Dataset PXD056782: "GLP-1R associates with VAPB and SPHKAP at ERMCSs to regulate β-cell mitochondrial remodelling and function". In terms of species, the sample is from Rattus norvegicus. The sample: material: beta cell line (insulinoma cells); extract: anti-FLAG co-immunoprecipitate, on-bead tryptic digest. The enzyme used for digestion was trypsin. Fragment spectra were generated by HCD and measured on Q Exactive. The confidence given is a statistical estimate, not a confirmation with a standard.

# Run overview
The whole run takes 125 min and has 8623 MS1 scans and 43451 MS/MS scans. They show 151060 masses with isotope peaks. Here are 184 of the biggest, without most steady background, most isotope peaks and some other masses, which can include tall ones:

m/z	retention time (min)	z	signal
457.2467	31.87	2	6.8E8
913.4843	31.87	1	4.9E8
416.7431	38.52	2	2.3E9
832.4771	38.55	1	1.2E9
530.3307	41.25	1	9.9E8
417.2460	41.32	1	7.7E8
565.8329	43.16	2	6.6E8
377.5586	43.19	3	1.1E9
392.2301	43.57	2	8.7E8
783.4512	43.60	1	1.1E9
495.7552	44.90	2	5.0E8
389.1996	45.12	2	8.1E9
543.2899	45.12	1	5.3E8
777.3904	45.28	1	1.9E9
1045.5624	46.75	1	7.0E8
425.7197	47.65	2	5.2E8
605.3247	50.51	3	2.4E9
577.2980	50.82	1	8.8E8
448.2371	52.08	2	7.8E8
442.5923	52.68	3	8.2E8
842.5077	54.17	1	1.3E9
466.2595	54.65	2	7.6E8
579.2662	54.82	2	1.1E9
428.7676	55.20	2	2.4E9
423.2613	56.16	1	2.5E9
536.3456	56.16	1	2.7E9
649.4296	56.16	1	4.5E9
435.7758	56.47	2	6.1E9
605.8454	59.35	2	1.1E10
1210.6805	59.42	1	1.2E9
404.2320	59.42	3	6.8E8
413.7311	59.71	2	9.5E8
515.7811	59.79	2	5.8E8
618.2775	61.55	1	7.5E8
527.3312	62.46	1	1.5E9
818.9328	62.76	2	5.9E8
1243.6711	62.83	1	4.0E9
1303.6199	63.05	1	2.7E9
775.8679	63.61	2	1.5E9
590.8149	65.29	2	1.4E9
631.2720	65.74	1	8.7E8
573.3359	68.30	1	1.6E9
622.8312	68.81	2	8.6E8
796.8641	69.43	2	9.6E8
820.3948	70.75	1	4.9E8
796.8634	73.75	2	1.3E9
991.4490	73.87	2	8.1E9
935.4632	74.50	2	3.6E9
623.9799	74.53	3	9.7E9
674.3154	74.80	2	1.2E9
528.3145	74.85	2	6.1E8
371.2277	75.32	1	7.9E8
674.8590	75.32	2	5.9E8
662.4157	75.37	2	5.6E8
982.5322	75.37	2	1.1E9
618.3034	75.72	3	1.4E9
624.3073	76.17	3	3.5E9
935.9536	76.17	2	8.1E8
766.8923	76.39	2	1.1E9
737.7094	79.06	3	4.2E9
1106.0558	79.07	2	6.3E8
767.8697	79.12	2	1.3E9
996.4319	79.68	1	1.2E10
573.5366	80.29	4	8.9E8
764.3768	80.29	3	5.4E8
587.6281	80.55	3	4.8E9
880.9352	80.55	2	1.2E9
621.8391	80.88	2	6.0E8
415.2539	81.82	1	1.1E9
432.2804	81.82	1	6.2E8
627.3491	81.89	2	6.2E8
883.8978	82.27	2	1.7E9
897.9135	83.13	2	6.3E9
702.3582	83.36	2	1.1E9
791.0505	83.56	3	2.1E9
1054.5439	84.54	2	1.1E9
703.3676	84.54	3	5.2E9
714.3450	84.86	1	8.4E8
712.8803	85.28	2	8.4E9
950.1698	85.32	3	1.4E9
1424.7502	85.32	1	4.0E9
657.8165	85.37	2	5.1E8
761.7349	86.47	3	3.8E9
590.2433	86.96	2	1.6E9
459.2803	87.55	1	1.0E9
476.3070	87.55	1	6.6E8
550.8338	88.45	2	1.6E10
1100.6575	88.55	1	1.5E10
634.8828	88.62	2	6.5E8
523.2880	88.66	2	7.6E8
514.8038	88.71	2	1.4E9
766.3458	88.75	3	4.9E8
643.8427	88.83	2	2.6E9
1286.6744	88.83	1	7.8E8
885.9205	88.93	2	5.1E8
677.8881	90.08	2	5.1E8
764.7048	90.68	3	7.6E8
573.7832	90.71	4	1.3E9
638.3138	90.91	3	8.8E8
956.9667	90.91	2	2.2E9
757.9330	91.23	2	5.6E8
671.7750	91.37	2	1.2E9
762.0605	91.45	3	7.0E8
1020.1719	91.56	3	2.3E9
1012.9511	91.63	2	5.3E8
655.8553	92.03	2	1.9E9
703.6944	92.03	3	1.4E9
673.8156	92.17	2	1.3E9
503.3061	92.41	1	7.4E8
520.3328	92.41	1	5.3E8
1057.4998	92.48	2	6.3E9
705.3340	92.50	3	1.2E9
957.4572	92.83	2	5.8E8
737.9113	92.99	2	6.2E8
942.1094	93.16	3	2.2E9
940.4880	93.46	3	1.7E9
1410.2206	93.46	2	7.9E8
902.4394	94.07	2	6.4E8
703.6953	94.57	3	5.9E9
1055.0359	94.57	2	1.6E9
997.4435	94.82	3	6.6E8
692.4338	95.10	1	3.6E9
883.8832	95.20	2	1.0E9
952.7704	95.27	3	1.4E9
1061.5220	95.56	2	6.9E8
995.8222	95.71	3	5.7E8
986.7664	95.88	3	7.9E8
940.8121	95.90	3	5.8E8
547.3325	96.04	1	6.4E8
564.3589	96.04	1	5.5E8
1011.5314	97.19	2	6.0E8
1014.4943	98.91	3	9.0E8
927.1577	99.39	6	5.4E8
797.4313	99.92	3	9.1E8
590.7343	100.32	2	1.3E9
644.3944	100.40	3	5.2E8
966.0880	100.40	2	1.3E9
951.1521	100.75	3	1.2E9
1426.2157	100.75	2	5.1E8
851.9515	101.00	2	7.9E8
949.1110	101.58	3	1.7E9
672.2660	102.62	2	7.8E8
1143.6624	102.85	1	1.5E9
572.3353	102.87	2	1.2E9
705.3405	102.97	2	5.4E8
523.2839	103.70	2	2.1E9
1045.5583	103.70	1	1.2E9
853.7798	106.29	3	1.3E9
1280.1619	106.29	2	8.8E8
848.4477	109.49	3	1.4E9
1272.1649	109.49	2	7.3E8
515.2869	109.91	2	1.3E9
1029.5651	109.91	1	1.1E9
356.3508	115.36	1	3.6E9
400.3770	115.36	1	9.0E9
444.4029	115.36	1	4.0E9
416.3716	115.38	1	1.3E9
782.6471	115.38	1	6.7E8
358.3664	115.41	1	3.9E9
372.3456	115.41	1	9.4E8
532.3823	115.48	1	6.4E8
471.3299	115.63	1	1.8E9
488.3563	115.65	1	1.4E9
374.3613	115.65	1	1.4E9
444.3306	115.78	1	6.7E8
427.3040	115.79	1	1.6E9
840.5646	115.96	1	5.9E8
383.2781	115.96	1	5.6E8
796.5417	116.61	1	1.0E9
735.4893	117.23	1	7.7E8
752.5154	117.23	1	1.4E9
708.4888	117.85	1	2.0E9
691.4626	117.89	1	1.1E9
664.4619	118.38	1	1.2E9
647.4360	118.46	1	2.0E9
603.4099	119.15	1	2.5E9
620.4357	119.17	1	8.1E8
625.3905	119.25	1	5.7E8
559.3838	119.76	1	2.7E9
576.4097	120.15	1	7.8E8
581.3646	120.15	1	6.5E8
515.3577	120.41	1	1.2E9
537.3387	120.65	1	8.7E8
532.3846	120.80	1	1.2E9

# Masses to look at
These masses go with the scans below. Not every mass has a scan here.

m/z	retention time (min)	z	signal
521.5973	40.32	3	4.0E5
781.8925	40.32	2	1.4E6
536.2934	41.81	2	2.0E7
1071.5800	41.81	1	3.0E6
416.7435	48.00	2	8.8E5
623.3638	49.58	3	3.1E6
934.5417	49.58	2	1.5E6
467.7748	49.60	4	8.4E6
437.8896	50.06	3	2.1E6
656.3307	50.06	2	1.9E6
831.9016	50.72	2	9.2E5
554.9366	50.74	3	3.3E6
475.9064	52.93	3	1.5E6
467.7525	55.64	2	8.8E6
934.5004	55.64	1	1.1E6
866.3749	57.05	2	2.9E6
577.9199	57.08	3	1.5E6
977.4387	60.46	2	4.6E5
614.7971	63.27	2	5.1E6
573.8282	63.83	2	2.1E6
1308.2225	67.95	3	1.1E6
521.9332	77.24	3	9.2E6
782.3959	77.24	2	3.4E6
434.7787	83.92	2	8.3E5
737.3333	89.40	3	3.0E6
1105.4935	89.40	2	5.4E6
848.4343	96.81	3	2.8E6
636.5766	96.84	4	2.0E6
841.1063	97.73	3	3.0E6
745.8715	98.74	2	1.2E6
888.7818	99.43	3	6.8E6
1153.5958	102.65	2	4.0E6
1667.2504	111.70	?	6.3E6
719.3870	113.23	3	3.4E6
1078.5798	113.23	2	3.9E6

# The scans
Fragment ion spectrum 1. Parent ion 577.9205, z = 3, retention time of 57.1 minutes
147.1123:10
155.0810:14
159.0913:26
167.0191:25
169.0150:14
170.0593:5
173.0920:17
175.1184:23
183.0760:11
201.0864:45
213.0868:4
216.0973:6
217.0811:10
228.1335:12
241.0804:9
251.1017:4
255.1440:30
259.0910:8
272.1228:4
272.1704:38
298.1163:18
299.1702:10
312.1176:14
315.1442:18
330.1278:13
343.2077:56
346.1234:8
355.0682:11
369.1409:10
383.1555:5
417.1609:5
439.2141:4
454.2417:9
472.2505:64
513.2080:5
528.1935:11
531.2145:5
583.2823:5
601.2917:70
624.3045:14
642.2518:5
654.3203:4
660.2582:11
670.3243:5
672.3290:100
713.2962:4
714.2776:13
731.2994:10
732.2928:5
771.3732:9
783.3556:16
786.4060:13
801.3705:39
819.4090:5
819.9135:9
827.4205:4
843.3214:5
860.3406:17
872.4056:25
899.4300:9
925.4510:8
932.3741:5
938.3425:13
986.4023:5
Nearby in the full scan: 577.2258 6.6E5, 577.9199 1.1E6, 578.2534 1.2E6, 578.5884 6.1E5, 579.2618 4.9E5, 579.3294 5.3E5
Explained peaks: 175.1184 (y1), 272.1704 (y2), 343.2077 (y3), 472.2505 (y4), 601.2917 (y5), 672.3290 (y6), 801.3705 (y7), 872.4056 (y8), 315.1442 (b2), 531.2145 (b4), 660.2582 (b5), 731.2994 (b6), 860.3406 (b7), 255.1440 (y2-NH3), 454.2417 (y4-H2O), 583.2823 (y5-H2O), 654.3203 (y6-H2O), 783.3556 (y7-H2O), 298.1163 (b2-NH3), 513.2080 (b4-H2O), 642.2518 (b5-H2O), 714.2776 (b6-NH3), 173.0920 (internal EA-CO), 183.0760 (internal EA-H2O), 201.0864 (internal EA), 216.0973 (internal QS), 217.0811 (internal SE), 241.0804 (internal EE-H2O), 259.0910 (internal EE), 272.1228 (internal AEA), 312.1176 (internal EEA-H2O), 330.1278 (internal EEA), 346.1234 (internal SEE), 417.1609 (internal SEEA), 159.0913 (immonium W)
Proposed peptides: {"WQSEEAEAEAEEAPR": "near certain, 99%"}

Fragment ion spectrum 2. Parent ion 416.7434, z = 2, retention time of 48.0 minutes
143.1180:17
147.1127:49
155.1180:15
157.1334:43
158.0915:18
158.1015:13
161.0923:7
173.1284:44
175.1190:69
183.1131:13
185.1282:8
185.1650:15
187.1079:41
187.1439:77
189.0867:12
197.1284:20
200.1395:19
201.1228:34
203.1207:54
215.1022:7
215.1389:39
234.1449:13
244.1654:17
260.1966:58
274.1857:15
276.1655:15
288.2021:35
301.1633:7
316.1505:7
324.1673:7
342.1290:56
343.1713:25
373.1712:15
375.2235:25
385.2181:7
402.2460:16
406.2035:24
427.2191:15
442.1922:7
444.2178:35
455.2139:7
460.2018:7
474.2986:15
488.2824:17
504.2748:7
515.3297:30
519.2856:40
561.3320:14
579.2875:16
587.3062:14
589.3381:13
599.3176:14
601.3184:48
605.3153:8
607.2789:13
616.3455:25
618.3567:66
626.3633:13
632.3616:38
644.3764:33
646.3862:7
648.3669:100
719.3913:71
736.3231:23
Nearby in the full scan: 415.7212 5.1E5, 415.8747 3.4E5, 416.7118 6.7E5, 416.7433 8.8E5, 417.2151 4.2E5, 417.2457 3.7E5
Explained peaks: 147.1127 (y1), 260.1966 (y2), 375.2235 (y3), 632.3616 (y6), 719.3913 (y7), 201.1228 (b2), 183.1131 (b2-H2O), 173.1284 (a2), 316.1505 (internal TVD), 373.1712 (internal GTVD)
Proposed peptides: {"LSGTVDIK": "near certain, 99%"}

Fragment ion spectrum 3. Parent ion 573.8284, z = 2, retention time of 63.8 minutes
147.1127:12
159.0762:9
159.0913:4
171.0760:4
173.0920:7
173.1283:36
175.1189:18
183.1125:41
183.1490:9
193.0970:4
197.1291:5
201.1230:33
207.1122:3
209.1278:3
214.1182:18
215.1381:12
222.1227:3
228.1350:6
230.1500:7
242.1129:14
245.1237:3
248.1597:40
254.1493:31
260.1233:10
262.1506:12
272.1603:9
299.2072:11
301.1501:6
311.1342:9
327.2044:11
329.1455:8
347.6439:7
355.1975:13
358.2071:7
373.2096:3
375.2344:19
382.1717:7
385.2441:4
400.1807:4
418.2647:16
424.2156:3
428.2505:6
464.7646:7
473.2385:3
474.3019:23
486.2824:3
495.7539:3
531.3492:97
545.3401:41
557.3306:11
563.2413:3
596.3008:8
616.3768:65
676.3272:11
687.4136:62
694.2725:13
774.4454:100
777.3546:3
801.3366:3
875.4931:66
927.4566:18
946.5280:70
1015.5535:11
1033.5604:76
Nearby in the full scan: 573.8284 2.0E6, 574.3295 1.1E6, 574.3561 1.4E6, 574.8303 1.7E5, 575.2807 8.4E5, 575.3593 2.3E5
Explained peaks: 175.1189 (y1), 262.1506 (y2), 375.2344 (y3), 474.3019 (y4), 545.3401 (y5), 616.3768 (y6), 687.4136 (y7), 774.4454 (y8), 875.4931 (y9), 946.5280 (y10), 1033.5604 (y11), 201.1230 (b2), 272.1603 (b3), 373.2096 (b4), 245.1237 (y2-NH3), 358.2071 (y3-NH3), 464.7646 (y10-H2O++), 1015.5535 (y11-H2O), 183.1125 (b2-H2O), 254.1493 (b3-H2O), 355.1975 (b4-H2O), 173.1283 (a2), 159.0762 (internal SA), 173.0920 (internal AT), 214.1182 (internal AAA), 242.1129 (internal SAT-H2O), 260.1233 (internal SAT), 301.1501 (internal SAAA)
Proposed peptides: {"ISATSAAAVLSR": "near certain, 99%"}

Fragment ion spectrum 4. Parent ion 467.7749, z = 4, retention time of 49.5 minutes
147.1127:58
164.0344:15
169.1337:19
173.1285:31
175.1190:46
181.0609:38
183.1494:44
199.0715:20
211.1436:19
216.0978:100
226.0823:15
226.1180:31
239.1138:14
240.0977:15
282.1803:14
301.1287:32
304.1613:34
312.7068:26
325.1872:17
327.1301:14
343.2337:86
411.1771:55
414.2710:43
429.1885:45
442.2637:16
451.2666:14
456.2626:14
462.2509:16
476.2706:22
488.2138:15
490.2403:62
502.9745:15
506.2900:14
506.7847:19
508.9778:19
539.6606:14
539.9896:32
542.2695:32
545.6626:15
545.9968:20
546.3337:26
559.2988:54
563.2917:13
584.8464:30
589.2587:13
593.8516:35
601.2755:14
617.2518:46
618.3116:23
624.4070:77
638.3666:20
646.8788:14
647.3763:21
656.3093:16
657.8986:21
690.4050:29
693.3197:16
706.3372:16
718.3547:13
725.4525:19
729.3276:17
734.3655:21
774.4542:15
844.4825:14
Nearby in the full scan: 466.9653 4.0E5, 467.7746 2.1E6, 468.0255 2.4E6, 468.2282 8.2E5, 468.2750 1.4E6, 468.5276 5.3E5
Explained peaks: 147.1127 (y1), 343.2337 (y3), 414.2710 (y4), 624.4070 (y6), 312.7068 (y6++), 725.4525 (y7), 593.8516 (y11++), 657.8986 (y12++), 508.9778 (y14+++), 216.0978 (b2), 584.8464 (y11-H2O++), 199.0715 (b2-NH3), 327.1301 (b3-NH3), 282.1803 (internal PIA), 325.1872 (internal PQV), 563.2917 (internal PQVHT)
Proposed peptides: {"SQQPLKPQVHTPIAPVK": "near certain, 99%"}

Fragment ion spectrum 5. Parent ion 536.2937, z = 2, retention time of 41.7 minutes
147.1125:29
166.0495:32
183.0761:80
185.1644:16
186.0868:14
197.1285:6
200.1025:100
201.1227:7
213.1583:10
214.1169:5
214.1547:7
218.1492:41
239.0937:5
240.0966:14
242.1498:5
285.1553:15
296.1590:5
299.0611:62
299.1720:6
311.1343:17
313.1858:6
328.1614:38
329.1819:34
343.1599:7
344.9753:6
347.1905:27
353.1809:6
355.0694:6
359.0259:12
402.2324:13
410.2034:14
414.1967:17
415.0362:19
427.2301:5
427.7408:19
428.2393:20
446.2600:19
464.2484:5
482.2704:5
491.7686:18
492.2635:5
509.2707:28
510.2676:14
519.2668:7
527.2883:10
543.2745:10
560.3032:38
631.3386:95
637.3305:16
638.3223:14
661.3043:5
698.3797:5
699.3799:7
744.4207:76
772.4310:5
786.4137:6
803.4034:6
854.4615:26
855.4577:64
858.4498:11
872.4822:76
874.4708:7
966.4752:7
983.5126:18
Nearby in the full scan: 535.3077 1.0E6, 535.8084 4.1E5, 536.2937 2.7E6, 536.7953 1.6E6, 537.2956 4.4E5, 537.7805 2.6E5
Explained peaks: 147.1125 (y1), 218.1492 (y2), 347.1905 (y3), 446.2600 (y4), 560.3032 (y5), 631.3386 (y6), 744.4207 (y7), 872.4822 (y8), 200.1025 (b2), 328.1614 (b3), 201.1227 (y2-NH3), 329.1819 (y3-H2O), 543.2745 (y5-NH3), 855.4577 (y8-NH3), 427.7408 (y8-H2O++), 983.5126 (y9-NH3), 491.7686 (y9-H2O++), 492.2635 (y9-NH3++), 183.0761 (b2-NH3), 311.1343 (b3-NH3), 527.2883 (prec-H2O++), 186.0868 (internal AN), 214.1169 (internal NV), 214.1547 (internal QL-CO), 242.1498 (internal QL), 285.1553 (internal ANV), 299.1720 (internal LAN), 313.1858 (internal QLA), 343.1599 (internal NVE), 414.1967 (internal ANVE), 427.2301 (internal QLAN), 428.2393 (y8-H2O++ isotope)
Proposed peptides: {"AQQLANVEAK": "near certain, 99%"}

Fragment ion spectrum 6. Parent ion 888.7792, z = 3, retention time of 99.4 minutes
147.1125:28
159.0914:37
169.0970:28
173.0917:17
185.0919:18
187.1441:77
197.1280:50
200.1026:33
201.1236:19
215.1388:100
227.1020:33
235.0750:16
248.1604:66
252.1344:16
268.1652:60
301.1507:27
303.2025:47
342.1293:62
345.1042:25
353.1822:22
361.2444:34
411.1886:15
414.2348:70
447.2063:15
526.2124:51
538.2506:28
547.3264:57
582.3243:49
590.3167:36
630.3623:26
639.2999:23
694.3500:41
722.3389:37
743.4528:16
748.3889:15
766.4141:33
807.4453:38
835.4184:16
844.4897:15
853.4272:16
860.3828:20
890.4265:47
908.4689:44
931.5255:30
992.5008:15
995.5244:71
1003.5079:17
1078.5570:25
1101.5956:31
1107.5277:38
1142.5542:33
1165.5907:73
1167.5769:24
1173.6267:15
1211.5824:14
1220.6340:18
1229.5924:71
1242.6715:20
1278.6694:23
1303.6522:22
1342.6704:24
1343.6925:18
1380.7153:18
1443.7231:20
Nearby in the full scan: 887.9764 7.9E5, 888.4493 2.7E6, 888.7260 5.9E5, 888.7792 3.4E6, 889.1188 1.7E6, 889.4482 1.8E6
Explained peaks: 147.1125 (y1), 248.1604 (y2), 361.2444 (y3), 547.3264 (y4), 215.1388 (b2), 414.2348 (b4), 582.3243 (b6), 766.4141 (b8), 992.5008 (b10), 1107.5277 (b11), 197.1280 (b2-H2O), 268.1652 (b3-H2O), 187.1441 (a2), 301.1507 (internal TAQ), 342.1293 (internal PED), 353.1822 (internal PAPS), 411.1886 (internal PSPE), 526.2124 (internal PSPED), 639.2999 (internal PSPEDL), 159.0914 (immonium W)
Proposed peptides: {"LTAQPAPSPEDLALS(ph)M(ox)GTIKWLTK": "toss-up, 45%", "LTAQPAPSPEDLALSM(ox)GT(ph)IKWLTK": "long shot, 25%"}
The fragments leave the site open.

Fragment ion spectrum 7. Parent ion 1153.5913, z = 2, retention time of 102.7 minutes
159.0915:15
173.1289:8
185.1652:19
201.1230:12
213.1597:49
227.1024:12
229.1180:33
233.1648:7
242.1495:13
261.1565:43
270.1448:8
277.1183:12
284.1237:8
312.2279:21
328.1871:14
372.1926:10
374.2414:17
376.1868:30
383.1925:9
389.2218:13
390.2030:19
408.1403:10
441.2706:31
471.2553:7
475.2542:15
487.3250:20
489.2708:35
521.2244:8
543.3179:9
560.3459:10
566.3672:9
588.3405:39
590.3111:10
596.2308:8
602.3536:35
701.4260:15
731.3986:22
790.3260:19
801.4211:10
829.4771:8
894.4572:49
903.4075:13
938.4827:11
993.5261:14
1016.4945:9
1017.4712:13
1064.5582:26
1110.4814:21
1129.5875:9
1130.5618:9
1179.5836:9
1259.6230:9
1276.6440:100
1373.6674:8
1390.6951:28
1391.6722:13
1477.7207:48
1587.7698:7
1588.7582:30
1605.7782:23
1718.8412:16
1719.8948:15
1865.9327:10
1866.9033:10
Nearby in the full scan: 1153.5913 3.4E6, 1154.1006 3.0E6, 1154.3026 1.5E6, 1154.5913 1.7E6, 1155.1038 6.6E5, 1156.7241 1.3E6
Explained peaks: 261.1565 (y2), 374.2414 (y3), 487.3250 (y4), 602.3536 (y5), 731.3986 (y6), 894.4572 (y7), 993.5261 (y8), 1064.5582 (y9), 1179.5836 (y10), 1276.6440 (y11), 1390.6951 (y12), 1477.7207 (y13), 1605.7782 (y14), 1718.8412 (y15), 1865.9327 (y16), 213.1597 (b2), 312.2279 (b3), 441.2706 (b4), 588.3405 (b5), 701.4260 (b6), 829.4771 (b7), 1259.6230 (y11-NH3), 1373.6674 (y12-NH3), 1587.7698 (y14-H2O), 1588.7582 (y14-NH3), 185.1652 (a2), 560.3459 (a5), 201.1230 (internal VE-CO), 229.1180 (internal VE), 242.1495 (internal LQ), 277.1183 (internal EF), 284.1237 (internal PDA), 328.1871 (internal VVE), 372.1926 (internal EFL-H2O), 376.1868 (internal VEF), 383.1925 (internal PDAV), 389.2218 (internal FLQ), 390.2030 (internal EFL), 408.1403 (internal YED), 475.2542 (internal VVEF), 489.2708 (internal VEFL), 521.2244 (internal YEDL)
Proposed peptides: {"IVVEFLQSNPDAVYEDLINK": "very likely, 90%"}

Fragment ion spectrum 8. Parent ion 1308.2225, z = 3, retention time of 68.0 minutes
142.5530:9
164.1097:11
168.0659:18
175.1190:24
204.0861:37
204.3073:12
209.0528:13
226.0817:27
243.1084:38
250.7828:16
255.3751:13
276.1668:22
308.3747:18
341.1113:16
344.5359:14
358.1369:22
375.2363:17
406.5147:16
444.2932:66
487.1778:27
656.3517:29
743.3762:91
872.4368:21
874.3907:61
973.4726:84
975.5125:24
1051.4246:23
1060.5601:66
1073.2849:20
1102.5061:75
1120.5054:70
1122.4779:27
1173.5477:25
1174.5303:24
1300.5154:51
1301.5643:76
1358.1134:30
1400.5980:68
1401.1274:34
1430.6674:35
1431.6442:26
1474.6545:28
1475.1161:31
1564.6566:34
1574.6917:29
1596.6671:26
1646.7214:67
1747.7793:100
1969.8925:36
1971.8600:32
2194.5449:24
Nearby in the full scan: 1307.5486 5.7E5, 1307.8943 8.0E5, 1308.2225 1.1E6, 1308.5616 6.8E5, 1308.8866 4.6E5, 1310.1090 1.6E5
Explained peaks: 175.1190 (y1), 276.1668 (y2), 375.2363 (y3), 656.3517 (y6), 743.3762 (y7), 872.4368 (y8), 973.4726 (y9), 1102.5061 (y10), 1173.5477 (y11), 1430.6674 (y13), 1646.7214 (y15), 1747.7793 (y16), 874.3907 (y16++), 1400.5980 (y25++), 1596.6671 (y29++), 243.1084 (b2), 358.1369 (b3), 487.1778 (b4), 226.0817 (b2-NH3), 341.1113 (b3-NH3), 1301.5643 (prec-H2O+++)
Proposed peptides: {"NQDENQSSAFSYDETETQVTSEEQAETESGSHVTR with an M+2 precursor": "near certain, 98%"}

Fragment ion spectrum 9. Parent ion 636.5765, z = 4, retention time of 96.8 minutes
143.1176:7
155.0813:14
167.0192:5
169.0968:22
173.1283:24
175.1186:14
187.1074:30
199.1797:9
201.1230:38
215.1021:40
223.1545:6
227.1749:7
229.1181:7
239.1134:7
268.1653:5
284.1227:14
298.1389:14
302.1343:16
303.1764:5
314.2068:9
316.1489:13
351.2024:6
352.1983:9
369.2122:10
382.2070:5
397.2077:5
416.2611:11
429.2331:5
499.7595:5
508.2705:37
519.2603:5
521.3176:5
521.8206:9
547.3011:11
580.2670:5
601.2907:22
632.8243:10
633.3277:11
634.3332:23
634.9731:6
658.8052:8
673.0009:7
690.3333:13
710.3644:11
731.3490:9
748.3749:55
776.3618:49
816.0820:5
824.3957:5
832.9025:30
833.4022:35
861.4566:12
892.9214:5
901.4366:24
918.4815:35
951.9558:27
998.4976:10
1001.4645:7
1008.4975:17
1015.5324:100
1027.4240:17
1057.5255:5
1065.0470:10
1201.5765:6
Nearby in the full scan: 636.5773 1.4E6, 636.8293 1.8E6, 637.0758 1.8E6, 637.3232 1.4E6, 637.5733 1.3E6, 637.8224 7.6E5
Explained peaks: 175.1186 (y1), 303.1764 (y2), 416.2611 (y3), 547.3011 (y4), 634.3332 (y5), 748.3749 (y6), 861.4566 (y7), 918.4815 (y8), 1015.5324 (y9), 508.2705 (y9++), 690.3333 (y12++), 776.3618 (y14++), 832.9025 (y15++), 901.4366 (y16++), 601.2907 (y16+++), 951.9558 (y17++), 634.9731 (y17+++), 1008.4975 (y18++), 1065.0470 (y19++), 710.3644 (y19+++), 215.1021 (b2), 302.1343 (b3), 731.3490 (y6-NH3), 998.4976 (y9-NH3), 499.7595 (y9-NH3++), 824.3957 (y15-NH3++), 892.9214 (y16-NH3++), 284.1227 (b3-H2O), 397.2077 (b4-H2O), 833.4022 (b16-NH3++), 187.1074 (a2), 155.0813 (internal PG), 173.1283 (internal SI-CO), 199.1797 (internal IL-CO), 201.1230 (internal SI), 227.1749 (internal IL), 239.1134 (internal TH), 268.1653 (internal LPG), 298.1389 (internal DSI-H2O), 314.2068 (internal SIL), 316.1489 (internal DSI), 352.1983 (internal LTH), 382.2070 (internal NLPG), 429.2331 (internal DSIL)
Proposed peptides: {"VDSILLTHIGDDNLPGINSMLQR, carrying a sodium ion in place of a proton (+21.982 Da) at an undetermined site": "very likely, 90%"}

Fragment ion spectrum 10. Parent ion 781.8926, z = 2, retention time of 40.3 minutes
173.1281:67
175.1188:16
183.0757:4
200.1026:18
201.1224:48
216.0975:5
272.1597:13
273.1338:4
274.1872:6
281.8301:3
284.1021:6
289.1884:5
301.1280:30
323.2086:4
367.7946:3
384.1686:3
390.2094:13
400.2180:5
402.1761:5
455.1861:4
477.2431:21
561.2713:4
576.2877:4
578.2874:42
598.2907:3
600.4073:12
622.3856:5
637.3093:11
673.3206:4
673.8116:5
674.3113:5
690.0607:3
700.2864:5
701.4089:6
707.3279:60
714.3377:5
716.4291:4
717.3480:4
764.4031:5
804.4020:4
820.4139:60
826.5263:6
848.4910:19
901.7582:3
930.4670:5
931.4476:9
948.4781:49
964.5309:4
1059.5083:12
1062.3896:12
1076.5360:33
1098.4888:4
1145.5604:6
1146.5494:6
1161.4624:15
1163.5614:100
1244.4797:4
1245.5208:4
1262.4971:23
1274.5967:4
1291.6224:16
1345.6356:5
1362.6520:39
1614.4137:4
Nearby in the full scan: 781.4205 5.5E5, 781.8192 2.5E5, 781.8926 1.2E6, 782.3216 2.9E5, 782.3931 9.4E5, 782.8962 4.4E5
Explained peaks: 175.1188 (y1), 390.2094 (y3), 477.2431 (y4), 578.2874 (y5), 707.3279 (y6), 820.4139 (y7), 948.4781 (y8), 1076.5360 (y9), 1163.5614 (y10), 1291.6224 (y11), 1362.6520 (y12), 201.1224 (b2), 272.1597 (b3), 400.2180 (b4), 930.4670 (y8-H2O), 931.4476 (y8-NH3), 1059.5083 (y9-NH3), 1145.5604 (y10-H2O), 1146.5494 (y10-NH3), 1274.5967 (y11-NH3), 637.3093 (y11-H2O++), 1345.6356 (y12-NH3), 673.3206 (y12-NH3++), 173.1281 (a2), 200.1026 (internal AQ), 216.0975 (internal QS)
Proposed peptides: {"TVAQSQQLETSSQR": "near certain, 99%"}

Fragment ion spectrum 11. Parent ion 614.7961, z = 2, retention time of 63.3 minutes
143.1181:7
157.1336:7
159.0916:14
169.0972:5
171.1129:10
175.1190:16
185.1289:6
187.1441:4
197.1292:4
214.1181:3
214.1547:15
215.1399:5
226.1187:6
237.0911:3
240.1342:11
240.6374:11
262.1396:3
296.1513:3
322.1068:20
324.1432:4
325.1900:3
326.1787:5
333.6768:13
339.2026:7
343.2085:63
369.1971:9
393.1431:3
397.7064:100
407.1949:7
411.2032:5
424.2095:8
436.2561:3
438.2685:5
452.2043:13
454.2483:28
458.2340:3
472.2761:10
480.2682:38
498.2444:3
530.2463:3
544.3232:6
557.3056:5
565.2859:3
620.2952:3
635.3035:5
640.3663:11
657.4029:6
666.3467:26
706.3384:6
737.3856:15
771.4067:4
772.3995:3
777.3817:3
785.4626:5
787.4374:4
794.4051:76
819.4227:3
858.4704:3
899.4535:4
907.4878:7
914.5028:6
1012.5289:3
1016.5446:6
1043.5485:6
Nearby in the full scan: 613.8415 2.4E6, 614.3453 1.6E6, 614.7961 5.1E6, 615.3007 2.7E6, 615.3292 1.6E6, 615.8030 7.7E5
Explained peaks: 175.1190 (y1), 343.2085 (y3), 480.2682 (y4), 666.3467 (y5), 333.6768 (y5++), 737.3856 (y6), 369.1971 (y6++), 794.4051 (y7), 397.7064 (y7++), 907.4878 (y8), 454.2483 (y8++), 171.1129 (b2), 322.1068 (b3), 326.1787 (y3-NH3), 777.3817 (y7-NH3), 143.1181 (a2), 169.0972 (internal PA), 296.1513 (internal WH-CO), 324.1432 (internal WH), 393.1431 (internal AC(triox)IG), 452.2043 (internal GAWH), 159.0916 (immonium W)
Proposed peptides: {"VAC(triox)IGAWHPAR": "very likely, 90%"}

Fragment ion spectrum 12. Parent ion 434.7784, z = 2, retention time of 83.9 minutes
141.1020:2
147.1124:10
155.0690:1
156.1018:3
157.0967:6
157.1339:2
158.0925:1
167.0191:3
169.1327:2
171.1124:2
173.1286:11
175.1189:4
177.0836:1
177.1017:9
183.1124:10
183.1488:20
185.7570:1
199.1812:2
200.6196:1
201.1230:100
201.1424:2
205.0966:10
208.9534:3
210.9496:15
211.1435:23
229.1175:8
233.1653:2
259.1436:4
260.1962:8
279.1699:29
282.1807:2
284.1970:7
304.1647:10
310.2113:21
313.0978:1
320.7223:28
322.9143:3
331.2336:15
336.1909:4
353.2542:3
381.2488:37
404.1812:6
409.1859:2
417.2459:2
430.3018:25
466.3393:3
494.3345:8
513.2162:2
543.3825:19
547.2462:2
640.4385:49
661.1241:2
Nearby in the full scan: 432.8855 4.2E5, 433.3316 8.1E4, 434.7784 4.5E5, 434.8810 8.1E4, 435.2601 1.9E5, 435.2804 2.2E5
Explained peaks: 147.1124 (y1), 260.1962 (y2), 331.2336 (y3), 430.3018 (y4), 543.3825 (y5), 640.4385 (y6), 320.7223 (y6++), 229.1175 (b2), 201.1230 (a2), 171.1124 (internal VA), 183.1488 (internal LP-CO), 211.1435 (internal LP), 284.1970 (internal LVA), 310.2113 (internal PLV), 381.2488 (internal PLVA), 494.3345 (internal PLVAI)
Proposed peptides: {"DLPLVAIK": "near certain, 99%"}

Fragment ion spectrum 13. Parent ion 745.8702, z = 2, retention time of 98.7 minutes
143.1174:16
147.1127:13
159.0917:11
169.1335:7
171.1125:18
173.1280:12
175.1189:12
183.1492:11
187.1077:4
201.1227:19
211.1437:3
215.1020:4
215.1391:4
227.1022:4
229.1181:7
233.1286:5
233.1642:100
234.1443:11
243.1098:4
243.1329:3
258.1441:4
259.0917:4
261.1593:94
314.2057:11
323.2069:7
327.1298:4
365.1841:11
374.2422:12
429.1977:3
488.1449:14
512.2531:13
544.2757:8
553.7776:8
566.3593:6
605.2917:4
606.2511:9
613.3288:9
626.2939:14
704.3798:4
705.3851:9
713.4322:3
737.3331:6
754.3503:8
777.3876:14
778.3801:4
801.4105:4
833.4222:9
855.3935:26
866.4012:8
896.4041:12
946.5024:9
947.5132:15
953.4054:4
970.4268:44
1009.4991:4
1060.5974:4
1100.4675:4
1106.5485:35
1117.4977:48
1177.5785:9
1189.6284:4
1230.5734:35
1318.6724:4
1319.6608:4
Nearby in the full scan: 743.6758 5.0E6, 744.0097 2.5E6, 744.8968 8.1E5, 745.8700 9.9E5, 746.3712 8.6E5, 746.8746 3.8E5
Explained peaks: 147.1127 (y1), 234.1443 (y2), 365.1841 (y3), 512.2531 (y4), 626.2939 (y5), 754.3503 (y6), 855.3935 (y7), 970.4268 (y8), 1117.4977 (y9), 1230.5734 (y10), 261.1593 (b2), 374.2422 (b3), 737.3331 (y6-NH3), 953.4054 (y8-NH3), 1100.4675 (y9-NH3), 233.1642 (a2), 243.1098 (internal QN)
Proposed peptides: {"IFLFDTQNFMSK": "near certain, 99%"}

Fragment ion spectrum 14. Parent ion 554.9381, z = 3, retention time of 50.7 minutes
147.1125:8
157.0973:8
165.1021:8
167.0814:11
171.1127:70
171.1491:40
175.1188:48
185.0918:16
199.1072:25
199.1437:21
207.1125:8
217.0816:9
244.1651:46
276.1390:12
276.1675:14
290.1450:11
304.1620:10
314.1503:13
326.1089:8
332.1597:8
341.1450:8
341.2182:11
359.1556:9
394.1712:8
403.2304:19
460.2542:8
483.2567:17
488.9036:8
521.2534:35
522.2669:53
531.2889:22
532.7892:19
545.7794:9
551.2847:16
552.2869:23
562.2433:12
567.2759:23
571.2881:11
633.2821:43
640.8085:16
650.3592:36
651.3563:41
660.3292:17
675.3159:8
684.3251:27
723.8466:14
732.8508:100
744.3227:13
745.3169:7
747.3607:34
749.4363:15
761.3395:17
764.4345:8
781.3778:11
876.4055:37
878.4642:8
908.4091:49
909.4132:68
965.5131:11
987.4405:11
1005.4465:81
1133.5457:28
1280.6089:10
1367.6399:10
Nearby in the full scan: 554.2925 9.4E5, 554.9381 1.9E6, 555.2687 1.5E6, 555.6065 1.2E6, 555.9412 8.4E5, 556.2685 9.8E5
Explained peaks: 175.1188 (y1), 290.1450 (y2), 403.2304 (y3), 531.2889 (y4), 660.3292 (y5), 747.3607 (y6), 876.4055 (y7), 1005.4465 (y8), 1133.5457 (y9), 567.2759 (y9++), 1280.6089 (y10), 640.8085 (y10++), 1367.6399 (y11), 684.3251 (y11++), 732.8508 (y12++), 488.9036 (y12+++), 781.3778 (y13++), 521.2534 (y13+++), 199.1072 (b2), 987.4405 (y8-H2O), 675.3159 (y11-H2O++), 723.8466 (y12-H2O++), 171.1127 (a2), 157.0973 (internal PS-CO), 167.0814 (internal PS-H2O), 185.0918 (internal PS), 217.0816 (internal ES), 314.1503 (internal PSF-H2O), 332.1597 (internal PSF), 460.2542 (internal PSFK)
Proposed peptides: {"TPPSFKEESEQIDR": "near certain, 99%"}

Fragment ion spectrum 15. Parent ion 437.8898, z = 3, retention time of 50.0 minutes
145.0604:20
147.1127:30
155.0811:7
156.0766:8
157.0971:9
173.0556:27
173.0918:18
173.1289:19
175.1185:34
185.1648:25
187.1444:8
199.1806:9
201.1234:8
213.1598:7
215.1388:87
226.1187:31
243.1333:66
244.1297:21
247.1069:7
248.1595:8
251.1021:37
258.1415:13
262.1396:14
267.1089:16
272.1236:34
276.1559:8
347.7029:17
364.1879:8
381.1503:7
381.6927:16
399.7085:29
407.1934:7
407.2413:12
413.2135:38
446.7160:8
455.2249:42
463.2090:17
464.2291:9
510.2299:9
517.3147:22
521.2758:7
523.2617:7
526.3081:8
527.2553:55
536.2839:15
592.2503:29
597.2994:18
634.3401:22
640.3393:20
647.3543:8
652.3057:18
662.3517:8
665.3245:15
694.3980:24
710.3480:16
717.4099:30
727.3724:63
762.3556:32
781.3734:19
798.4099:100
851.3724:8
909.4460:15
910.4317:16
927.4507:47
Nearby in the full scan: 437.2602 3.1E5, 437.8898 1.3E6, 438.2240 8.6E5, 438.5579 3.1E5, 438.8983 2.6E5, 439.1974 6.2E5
Explained peaks: 147.1127 (y1), 276.1559 (y2), 413.2135 (y3), 527.2553 (y4), 640.3393 (y5), 727.3724 (y6), 364.1879 (y6++), 798.4099 (y7), 399.7085 (y7++), 927.4507 (y8), 464.2291 (y8++), 173.0556 (b2), 272.1236 (b3), 258.1415 (y2-H2O), 510.2299 (y4-NH3), 710.3480 (y6-NH3), 909.4460 (y8-H2O), 910.4317 (y8-NH3), 455.2249 (y8-H2O++), 145.0604 (a2), 244.1297 (a3), 157.0971 (internal GV), 173.1289 (internal SI-CO), 185.1648 (internal VI-CO), 201.1234 (internal SI), 213.1598 (internal VI), 215.1388 (internal IE-CO), 243.1333 (internal IE), 267.1089 (internal HE), 381.1503 (internal NHE)
Proposed peptides: {"DGVIEASINHEK": "near certain, 99%"}

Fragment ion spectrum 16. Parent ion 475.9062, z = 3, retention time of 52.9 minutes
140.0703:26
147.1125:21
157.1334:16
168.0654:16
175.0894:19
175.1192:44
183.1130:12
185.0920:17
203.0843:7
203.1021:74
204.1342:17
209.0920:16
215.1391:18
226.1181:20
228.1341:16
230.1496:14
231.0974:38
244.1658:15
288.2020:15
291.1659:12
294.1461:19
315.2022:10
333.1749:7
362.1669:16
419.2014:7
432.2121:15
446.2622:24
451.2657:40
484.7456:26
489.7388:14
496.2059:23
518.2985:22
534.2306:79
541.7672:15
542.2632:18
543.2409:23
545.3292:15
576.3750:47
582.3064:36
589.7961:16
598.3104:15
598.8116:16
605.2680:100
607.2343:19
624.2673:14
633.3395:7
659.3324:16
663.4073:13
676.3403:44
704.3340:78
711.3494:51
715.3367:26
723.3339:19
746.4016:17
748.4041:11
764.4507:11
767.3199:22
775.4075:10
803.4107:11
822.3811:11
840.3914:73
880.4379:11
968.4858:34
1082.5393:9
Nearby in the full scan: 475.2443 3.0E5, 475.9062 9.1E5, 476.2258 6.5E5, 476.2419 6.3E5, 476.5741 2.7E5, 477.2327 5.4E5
Explained peaks: 175.1192 (y1), 288.2020 (y2), 451.2657 (y3), 582.3064 (y4), 711.3494 (y5), 840.3914 (y6), 968.4858 (y7), 484.7456 (y7++), 541.7672 (y8++), 598.3104 (y9++), 231.0974 (b2), 822.3811 (y6-H2O), 589.7961 (y9-NH3++), 203.1021 (a2), 598.8116 (y9++ isotope)
Proposed peptides: {"TELNKEEMYIR": "near certain, 99%"}

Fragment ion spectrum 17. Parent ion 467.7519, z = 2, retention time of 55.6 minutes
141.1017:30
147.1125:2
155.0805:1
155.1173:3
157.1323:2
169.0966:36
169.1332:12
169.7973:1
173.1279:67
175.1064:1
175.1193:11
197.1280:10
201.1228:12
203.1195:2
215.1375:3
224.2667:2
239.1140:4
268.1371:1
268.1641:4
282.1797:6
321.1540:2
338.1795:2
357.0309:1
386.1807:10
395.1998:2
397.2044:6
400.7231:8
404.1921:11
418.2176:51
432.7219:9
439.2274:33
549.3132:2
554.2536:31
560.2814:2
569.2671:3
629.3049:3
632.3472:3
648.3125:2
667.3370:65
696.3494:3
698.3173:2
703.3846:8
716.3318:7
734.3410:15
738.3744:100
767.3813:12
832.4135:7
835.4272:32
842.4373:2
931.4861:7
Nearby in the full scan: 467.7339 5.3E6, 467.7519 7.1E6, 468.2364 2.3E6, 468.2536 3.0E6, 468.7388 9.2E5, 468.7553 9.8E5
Explained peaks: 175.1193 (y1), 338.1795 (y2), 439.2274 (y3), 554.2536 (y4), 667.3370 (y5), 738.3744 (y6), 835.4272 (y7), 418.2176 (y7++), 197.1280 (b2), 268.1641 (b3), 321.1540 (y2-NH3), 169.1332 (a2), 141.1017 (internal PA-CO), 169.0966 (internal PA), 282.1797 (internal PAL), 397.2044 (internal PALD)
Proposed peptides: {"VPALDTYR": "near certain, 99%"}

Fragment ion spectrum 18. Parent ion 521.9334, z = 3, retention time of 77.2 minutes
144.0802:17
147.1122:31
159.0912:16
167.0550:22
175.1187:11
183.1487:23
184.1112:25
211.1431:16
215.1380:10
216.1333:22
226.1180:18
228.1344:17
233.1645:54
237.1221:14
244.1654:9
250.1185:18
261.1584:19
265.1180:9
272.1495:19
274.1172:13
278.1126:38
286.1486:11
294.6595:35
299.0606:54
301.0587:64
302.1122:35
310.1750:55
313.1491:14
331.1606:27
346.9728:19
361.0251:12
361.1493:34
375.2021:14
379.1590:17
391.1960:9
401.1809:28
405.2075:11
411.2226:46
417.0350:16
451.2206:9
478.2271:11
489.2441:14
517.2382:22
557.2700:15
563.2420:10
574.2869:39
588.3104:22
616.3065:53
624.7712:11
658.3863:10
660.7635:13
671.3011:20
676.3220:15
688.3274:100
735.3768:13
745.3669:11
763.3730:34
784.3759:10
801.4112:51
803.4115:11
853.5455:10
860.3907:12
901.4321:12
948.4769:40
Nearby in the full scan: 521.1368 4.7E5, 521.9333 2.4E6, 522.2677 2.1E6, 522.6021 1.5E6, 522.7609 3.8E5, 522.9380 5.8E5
Explained peaks: 147.1122 (y1), 310.1750 (y2), 411.2226 (y3), 574.2869 (y4), 688.3274 (y5), 801.4112 (y6), 948.4769 (y7), 216.1333 (b2), 331.1606 (b3), 517.2382 (b4), 616.3065 (b5), 763.3730 (b6), 671.3011 (y5-NH3), 313.1491 (b3-H2O), 250.1185 (b4-H2O++), 745.3669 (b6-H2O), 489.2441 (a4), 588.3104 (a5), 735.3768 (a6), 228.1344 (internal IN), 233.1645 (internal FI-CO), 237.1221 (internal YT-CO), 261.1584 (internal FI), 265.1180 (internal YT), 274.1172 (internal DW-CO), 278.1126 (internal NY), 302.1122 (internal DW), 361.1493 (internal NYT-H2O), 375.2021 (internal FIN), 379.1590 (internal NYT), 391.1960 (internal INY), 401.1809 (internal DWV), 159.0912 (immonium W)
Proposed peptides: {"SKDWVFINYTYK": "toss-up, 50%", "SKDWVFLNYTYK": "toss-up, 50%"}
I/L variants: identical fragment masses.

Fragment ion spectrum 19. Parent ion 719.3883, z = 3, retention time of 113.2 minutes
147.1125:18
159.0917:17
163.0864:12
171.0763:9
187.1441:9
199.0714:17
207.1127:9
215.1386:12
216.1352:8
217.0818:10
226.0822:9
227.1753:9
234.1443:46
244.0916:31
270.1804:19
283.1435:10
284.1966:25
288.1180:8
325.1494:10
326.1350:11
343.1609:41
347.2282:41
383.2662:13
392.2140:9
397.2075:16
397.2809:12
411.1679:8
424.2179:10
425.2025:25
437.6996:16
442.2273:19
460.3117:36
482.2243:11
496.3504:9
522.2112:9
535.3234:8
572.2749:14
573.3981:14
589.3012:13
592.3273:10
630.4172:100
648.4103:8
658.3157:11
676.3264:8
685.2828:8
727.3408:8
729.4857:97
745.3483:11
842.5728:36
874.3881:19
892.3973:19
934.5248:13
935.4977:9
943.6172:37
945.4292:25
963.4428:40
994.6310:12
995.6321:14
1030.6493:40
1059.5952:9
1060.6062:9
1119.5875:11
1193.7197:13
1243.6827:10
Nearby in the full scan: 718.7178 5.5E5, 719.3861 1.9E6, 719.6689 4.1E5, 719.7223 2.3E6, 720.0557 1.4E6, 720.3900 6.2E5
Explained peaks: 147.1125 (y1), 234.1443 (y2), 347.2282 (y3), 460.3117 (y4), 573.3981 (y5), 630.4172 (y6), 729.4857 (y7), 842.5728 (y8), 943.6172 (y9), 1030.6493 (y10), 1193.7197 (y11), 244.0916 (b2), 343.1609 (b3), 442.2273 (b4), 589.3012 (b5), 676.3264 (b6), 892.3973 (b8), 963.4428 (b9), 216.1352 (y2-H2O), 226.0822 (b2-H2O), 325.1494 (b3-H2O), 326.1350 (b3-NH3), 424.2179 (b4-H2O), 425.2025 (b4-NH3), 572.2749 (b5-NH3), 658.3157 (b6-H2O), 745.3483 (b7-H2O), 874.3881 (b8-H2O), 945.4292 (b9-H2O), 187.1441 (internal TL-CO), 199.0714 (internal SE-H2O), 215.1386 (internal TL), 217.0818 (internal SE), 227.1753 (internal LL), 270.1804 (internal LVG), 284.1966 (internal GLL), 288.1180 (internal SEA), 383.2662 (internal LVGL), 397.2809 (internal GLLL)
Proposed peptides: {"QDVVFSSEAYSTLVGLLLSK": "near certain, 99%"}

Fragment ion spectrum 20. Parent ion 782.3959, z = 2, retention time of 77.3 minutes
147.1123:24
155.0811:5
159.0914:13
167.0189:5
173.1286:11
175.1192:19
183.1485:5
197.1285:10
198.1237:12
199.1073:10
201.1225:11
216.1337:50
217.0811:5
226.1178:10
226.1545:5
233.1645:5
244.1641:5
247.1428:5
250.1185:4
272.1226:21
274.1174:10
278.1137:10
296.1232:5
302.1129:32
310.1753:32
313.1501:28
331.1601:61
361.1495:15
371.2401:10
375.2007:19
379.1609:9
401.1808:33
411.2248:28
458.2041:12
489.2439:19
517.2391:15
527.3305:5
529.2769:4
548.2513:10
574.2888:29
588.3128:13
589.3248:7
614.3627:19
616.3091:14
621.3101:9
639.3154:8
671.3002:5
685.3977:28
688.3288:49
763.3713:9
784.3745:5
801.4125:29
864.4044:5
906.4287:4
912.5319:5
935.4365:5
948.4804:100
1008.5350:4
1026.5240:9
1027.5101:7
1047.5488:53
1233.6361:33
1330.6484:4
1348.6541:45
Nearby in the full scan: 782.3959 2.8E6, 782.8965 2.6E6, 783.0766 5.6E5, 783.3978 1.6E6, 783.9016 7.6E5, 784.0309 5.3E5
Explained peaks: 147.1123 (y1), 310.1753 (y2), 411.2248 (y3), 574.2888 (y4), 688.3288 (y5), 801.4125 (y6), 948.4804 (y7), 1047.5488 (y8), 1233.6361 (y9), 1348.6541 (y10), 216.1337 (b2), 331.1601 (b3), 517.2391 (b4), 616.3091 (b5), 763.3713 (b6), 671.3002 (y5-NH3), 1330.6484 (y10-H2O), 198.1237 (b2-H2O), 199.1073 (b2-NH3), 313.1501 (b3-H2O), 489.2439 (a4), 588.3128 (a5), 247.1428 (internal VF), 250.1185 (internal NY-CO), 274.1174 (internal DW-CO), 278.1137 (internal NY), 302.1129 (internal DW), 361.1495 (internal NYT-H2O), 375.2007 (internal FIN), 379.1609 (internal NYT), 401.1808 (internal DWV), 529.2769 (internal KDWV), 548.2513 (internal DWVF), 159.0914 (immonium W)
Proposed peptides: {"SKDWVFINYTYK": "toss-up, 50%", "SKDWVFLNYTYK": "toss-up, 50%"}
I/L variants: identical fragment masses.

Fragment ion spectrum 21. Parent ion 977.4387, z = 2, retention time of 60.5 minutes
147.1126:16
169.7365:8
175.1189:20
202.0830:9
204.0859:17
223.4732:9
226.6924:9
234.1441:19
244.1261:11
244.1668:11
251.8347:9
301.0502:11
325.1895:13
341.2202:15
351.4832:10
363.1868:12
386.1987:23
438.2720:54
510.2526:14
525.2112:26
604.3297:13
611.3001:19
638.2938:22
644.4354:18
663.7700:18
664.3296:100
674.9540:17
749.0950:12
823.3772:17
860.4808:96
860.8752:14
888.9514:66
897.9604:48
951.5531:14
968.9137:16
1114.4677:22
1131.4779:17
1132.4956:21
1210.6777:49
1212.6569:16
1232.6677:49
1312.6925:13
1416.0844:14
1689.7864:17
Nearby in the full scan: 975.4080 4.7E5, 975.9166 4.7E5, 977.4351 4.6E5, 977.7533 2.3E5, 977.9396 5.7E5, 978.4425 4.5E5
Explained peaks: 147.1126 (y1), 234.1441 (y2), 363.1868 (y3), 510.2526 (y4), 611.3001 (y5), 823.3772 (y7), 525.2112 (b4), 638.2938 (b5), 1131.4779 (b9), 860.8752 (b14++), 1114.4677 (b9-NH3), 663.7700 (b11-NH3++), 968.9137 (prec-NH3++)
Proposed peptides: {"(pyro)-QFEHLNHQNPDTFESK": "near certain, 99%"}

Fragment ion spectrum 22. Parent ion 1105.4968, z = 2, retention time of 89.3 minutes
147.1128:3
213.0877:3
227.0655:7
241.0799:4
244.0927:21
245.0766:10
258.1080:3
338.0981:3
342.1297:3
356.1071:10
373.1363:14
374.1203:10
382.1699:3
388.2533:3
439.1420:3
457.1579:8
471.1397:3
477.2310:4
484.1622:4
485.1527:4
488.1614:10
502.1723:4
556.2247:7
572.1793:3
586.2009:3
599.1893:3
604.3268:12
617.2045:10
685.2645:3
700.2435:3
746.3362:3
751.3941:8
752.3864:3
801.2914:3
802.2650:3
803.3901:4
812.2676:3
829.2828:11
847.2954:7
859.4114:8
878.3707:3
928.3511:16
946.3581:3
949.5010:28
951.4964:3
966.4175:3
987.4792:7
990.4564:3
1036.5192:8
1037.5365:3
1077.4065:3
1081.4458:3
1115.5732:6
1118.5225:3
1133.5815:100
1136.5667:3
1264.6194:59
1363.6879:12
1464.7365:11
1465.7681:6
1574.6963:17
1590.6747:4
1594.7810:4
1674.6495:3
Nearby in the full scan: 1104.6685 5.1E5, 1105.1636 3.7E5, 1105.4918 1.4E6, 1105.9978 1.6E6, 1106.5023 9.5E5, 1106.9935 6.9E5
Explained peaks: 147.1128 (y1), 388.2533 (y3), 604.3268 (y5), 751.3941 (y6), 949.5010 (y8), 1036.5192 (y9), 1133.5815 (y10), 1264.6194 (y11), 1363.6879 (y12), 1464.7365 (y13), 244.0927 (b2), 373.1363 (b3), 488.1614 (b4), 617.2045 (b5), 847.2954 (b7), 946.3581 (b8), 1077.4065 (b9), 1115.5732 (y10-H2O), 227.0655 (b2-NH3), 356.1071 (b3-NH3), 471.1397 (b4-NH3), 599.1893 (b5-H2O), 829.2828 (b7-H2O), 928.3511 (b8-H2O), 245.0766 (internal ED), 258.1080 (internal QE), 374.1203 (internal EDE), 477.2310 (internal FSEL)
Proposed peptides: {"DQEDEETVMPSPTFSELQK": "near certain, 99%"}

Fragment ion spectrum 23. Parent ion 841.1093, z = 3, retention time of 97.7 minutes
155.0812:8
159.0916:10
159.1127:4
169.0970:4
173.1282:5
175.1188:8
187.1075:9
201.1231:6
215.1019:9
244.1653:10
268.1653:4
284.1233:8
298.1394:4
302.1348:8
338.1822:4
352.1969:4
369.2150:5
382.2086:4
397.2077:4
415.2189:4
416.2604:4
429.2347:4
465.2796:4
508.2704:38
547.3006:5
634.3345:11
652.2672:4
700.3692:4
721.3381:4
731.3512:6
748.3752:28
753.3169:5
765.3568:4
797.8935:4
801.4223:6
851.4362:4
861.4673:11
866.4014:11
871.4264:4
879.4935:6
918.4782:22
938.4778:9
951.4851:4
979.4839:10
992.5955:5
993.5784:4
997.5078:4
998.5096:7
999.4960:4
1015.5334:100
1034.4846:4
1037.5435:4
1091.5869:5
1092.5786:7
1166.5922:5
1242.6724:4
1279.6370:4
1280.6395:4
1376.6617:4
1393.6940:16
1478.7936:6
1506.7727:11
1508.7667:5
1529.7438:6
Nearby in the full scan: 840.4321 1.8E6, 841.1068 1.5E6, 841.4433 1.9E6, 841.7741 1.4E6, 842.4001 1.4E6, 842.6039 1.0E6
Against scan 9, this peptide measures about 21.97 Da lighter. Recurring here: scan 9's y3, y4, y5, y6, y7, y8, y9 and y9++. Shifted by that mass, divided by the ion's charge: that scan's y18++ to 997.5078.
Explained peaks: 175.1188 (y1), 416.2604 (y3), 547.3006 (y4), 634.3345 (y5), 748.3752 (y6), 861.4673 (y7), 918.4782 (y8), 1015.5334 (y9), 508.2704 (y9++), 1242.6724 (y11), 1529.7438 (y14), 997.5078 (y18++), 215.1019 (b2), 302.1348 (b3), 415.2189 (b4), 879.4935 (b8), 1279.6370 (b12), 1393.6940 (b13), 1506.7727 (b14), 731.3512 (y6-NH3), 998.5096 (y9-NH3), 284.1233 (b3-H2O), 397.2077 (b4-H2O), 1376.6617 (b13-NH3), 979.4839 (b19-NH3++), 187.1075 (a2), 155.0812 (internal PG), 173.1282 (internal SI-CO), 201.1231 (internal SI), 268.1653 (internal LPG), 352.1969 (internal LTH), 382.2086 (internal NLPG), 429.2347 (internal DSIL), 465.2796 (internal LLTH), 1280.6395 (b12 isotope)
Proposed peptides: {"VDSILLTHIGDDNLPGINSMLQR": "near certain, 99%"}

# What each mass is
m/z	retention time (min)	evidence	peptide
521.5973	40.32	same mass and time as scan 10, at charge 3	TVAQSQQLETSSQR
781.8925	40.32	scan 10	TVAQSQQLETSSQR
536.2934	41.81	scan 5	AQQLANVEAK
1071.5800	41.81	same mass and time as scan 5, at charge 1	AQQLANVEAK
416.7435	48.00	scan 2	LSGTVDIK
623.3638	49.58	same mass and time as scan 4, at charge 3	SQQPLKPQVHTPIAPVK
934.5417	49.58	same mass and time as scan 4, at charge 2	SQQPLKPQVHTPIAPVK
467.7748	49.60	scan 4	SQQPLKPQVHTPIAPVK
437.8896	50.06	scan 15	DGVIEASINHEK
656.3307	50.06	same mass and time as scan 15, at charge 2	DGVIEASINHEK
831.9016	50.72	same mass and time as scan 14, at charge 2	TPPSFKEESEQIDR
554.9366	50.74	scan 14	TPPSFKEESEQIDR
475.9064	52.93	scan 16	TELNKEEMYIR
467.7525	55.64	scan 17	VPALDTYR
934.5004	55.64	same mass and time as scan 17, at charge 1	VPALDTYR
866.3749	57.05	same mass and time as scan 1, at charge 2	WQSEEAEAEAEEAPR
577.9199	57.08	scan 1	WQSEEAEAEAEEAPR
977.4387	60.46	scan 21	(pyro)-QFEHLNHQNPDTFESK
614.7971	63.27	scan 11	VAC(triox)IGAWHPAR
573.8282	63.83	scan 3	ISATSAAAVLSR
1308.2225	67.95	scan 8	NQDENQSSAFSYDETETQVTSEEQAETESGSHVTR with an M+2 precursor
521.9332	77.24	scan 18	SKDWVFINYTYK (I or L uncertain)
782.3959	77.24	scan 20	SKDWVFINYTYK (I or L uncertain)
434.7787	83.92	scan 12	DLPLVAIK
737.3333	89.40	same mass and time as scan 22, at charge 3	DQEDEETVMPSPTFSELQK
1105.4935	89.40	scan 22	DQEDEETVMPSPTFSELQK
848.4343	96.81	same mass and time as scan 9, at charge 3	VDSILLTHIGDDNLPGINSMLQR with a sodium ion in place of a proton (+21.982 Da); the site is not settled
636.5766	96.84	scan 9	VDSILLTHIGDDNLPGINSMLQR plus a sodium ion in place of a proton (+21.982 Da), site not determined
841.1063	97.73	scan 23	VDSILLTHIGDDNLPGINSMLQR
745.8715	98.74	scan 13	IFLFDTQNFMSK
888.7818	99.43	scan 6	LTAQPAPSPEDLALS(ph)M(ox)GTIKWLTK (only a guess)
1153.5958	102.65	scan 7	IVVEFLQSNPDAVYEDLINK
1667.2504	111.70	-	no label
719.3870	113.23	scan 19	QDVVFSSEAYSTLVGLLLSK
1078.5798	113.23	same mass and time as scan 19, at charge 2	QDVVFSSEAYSTLVGLLLSK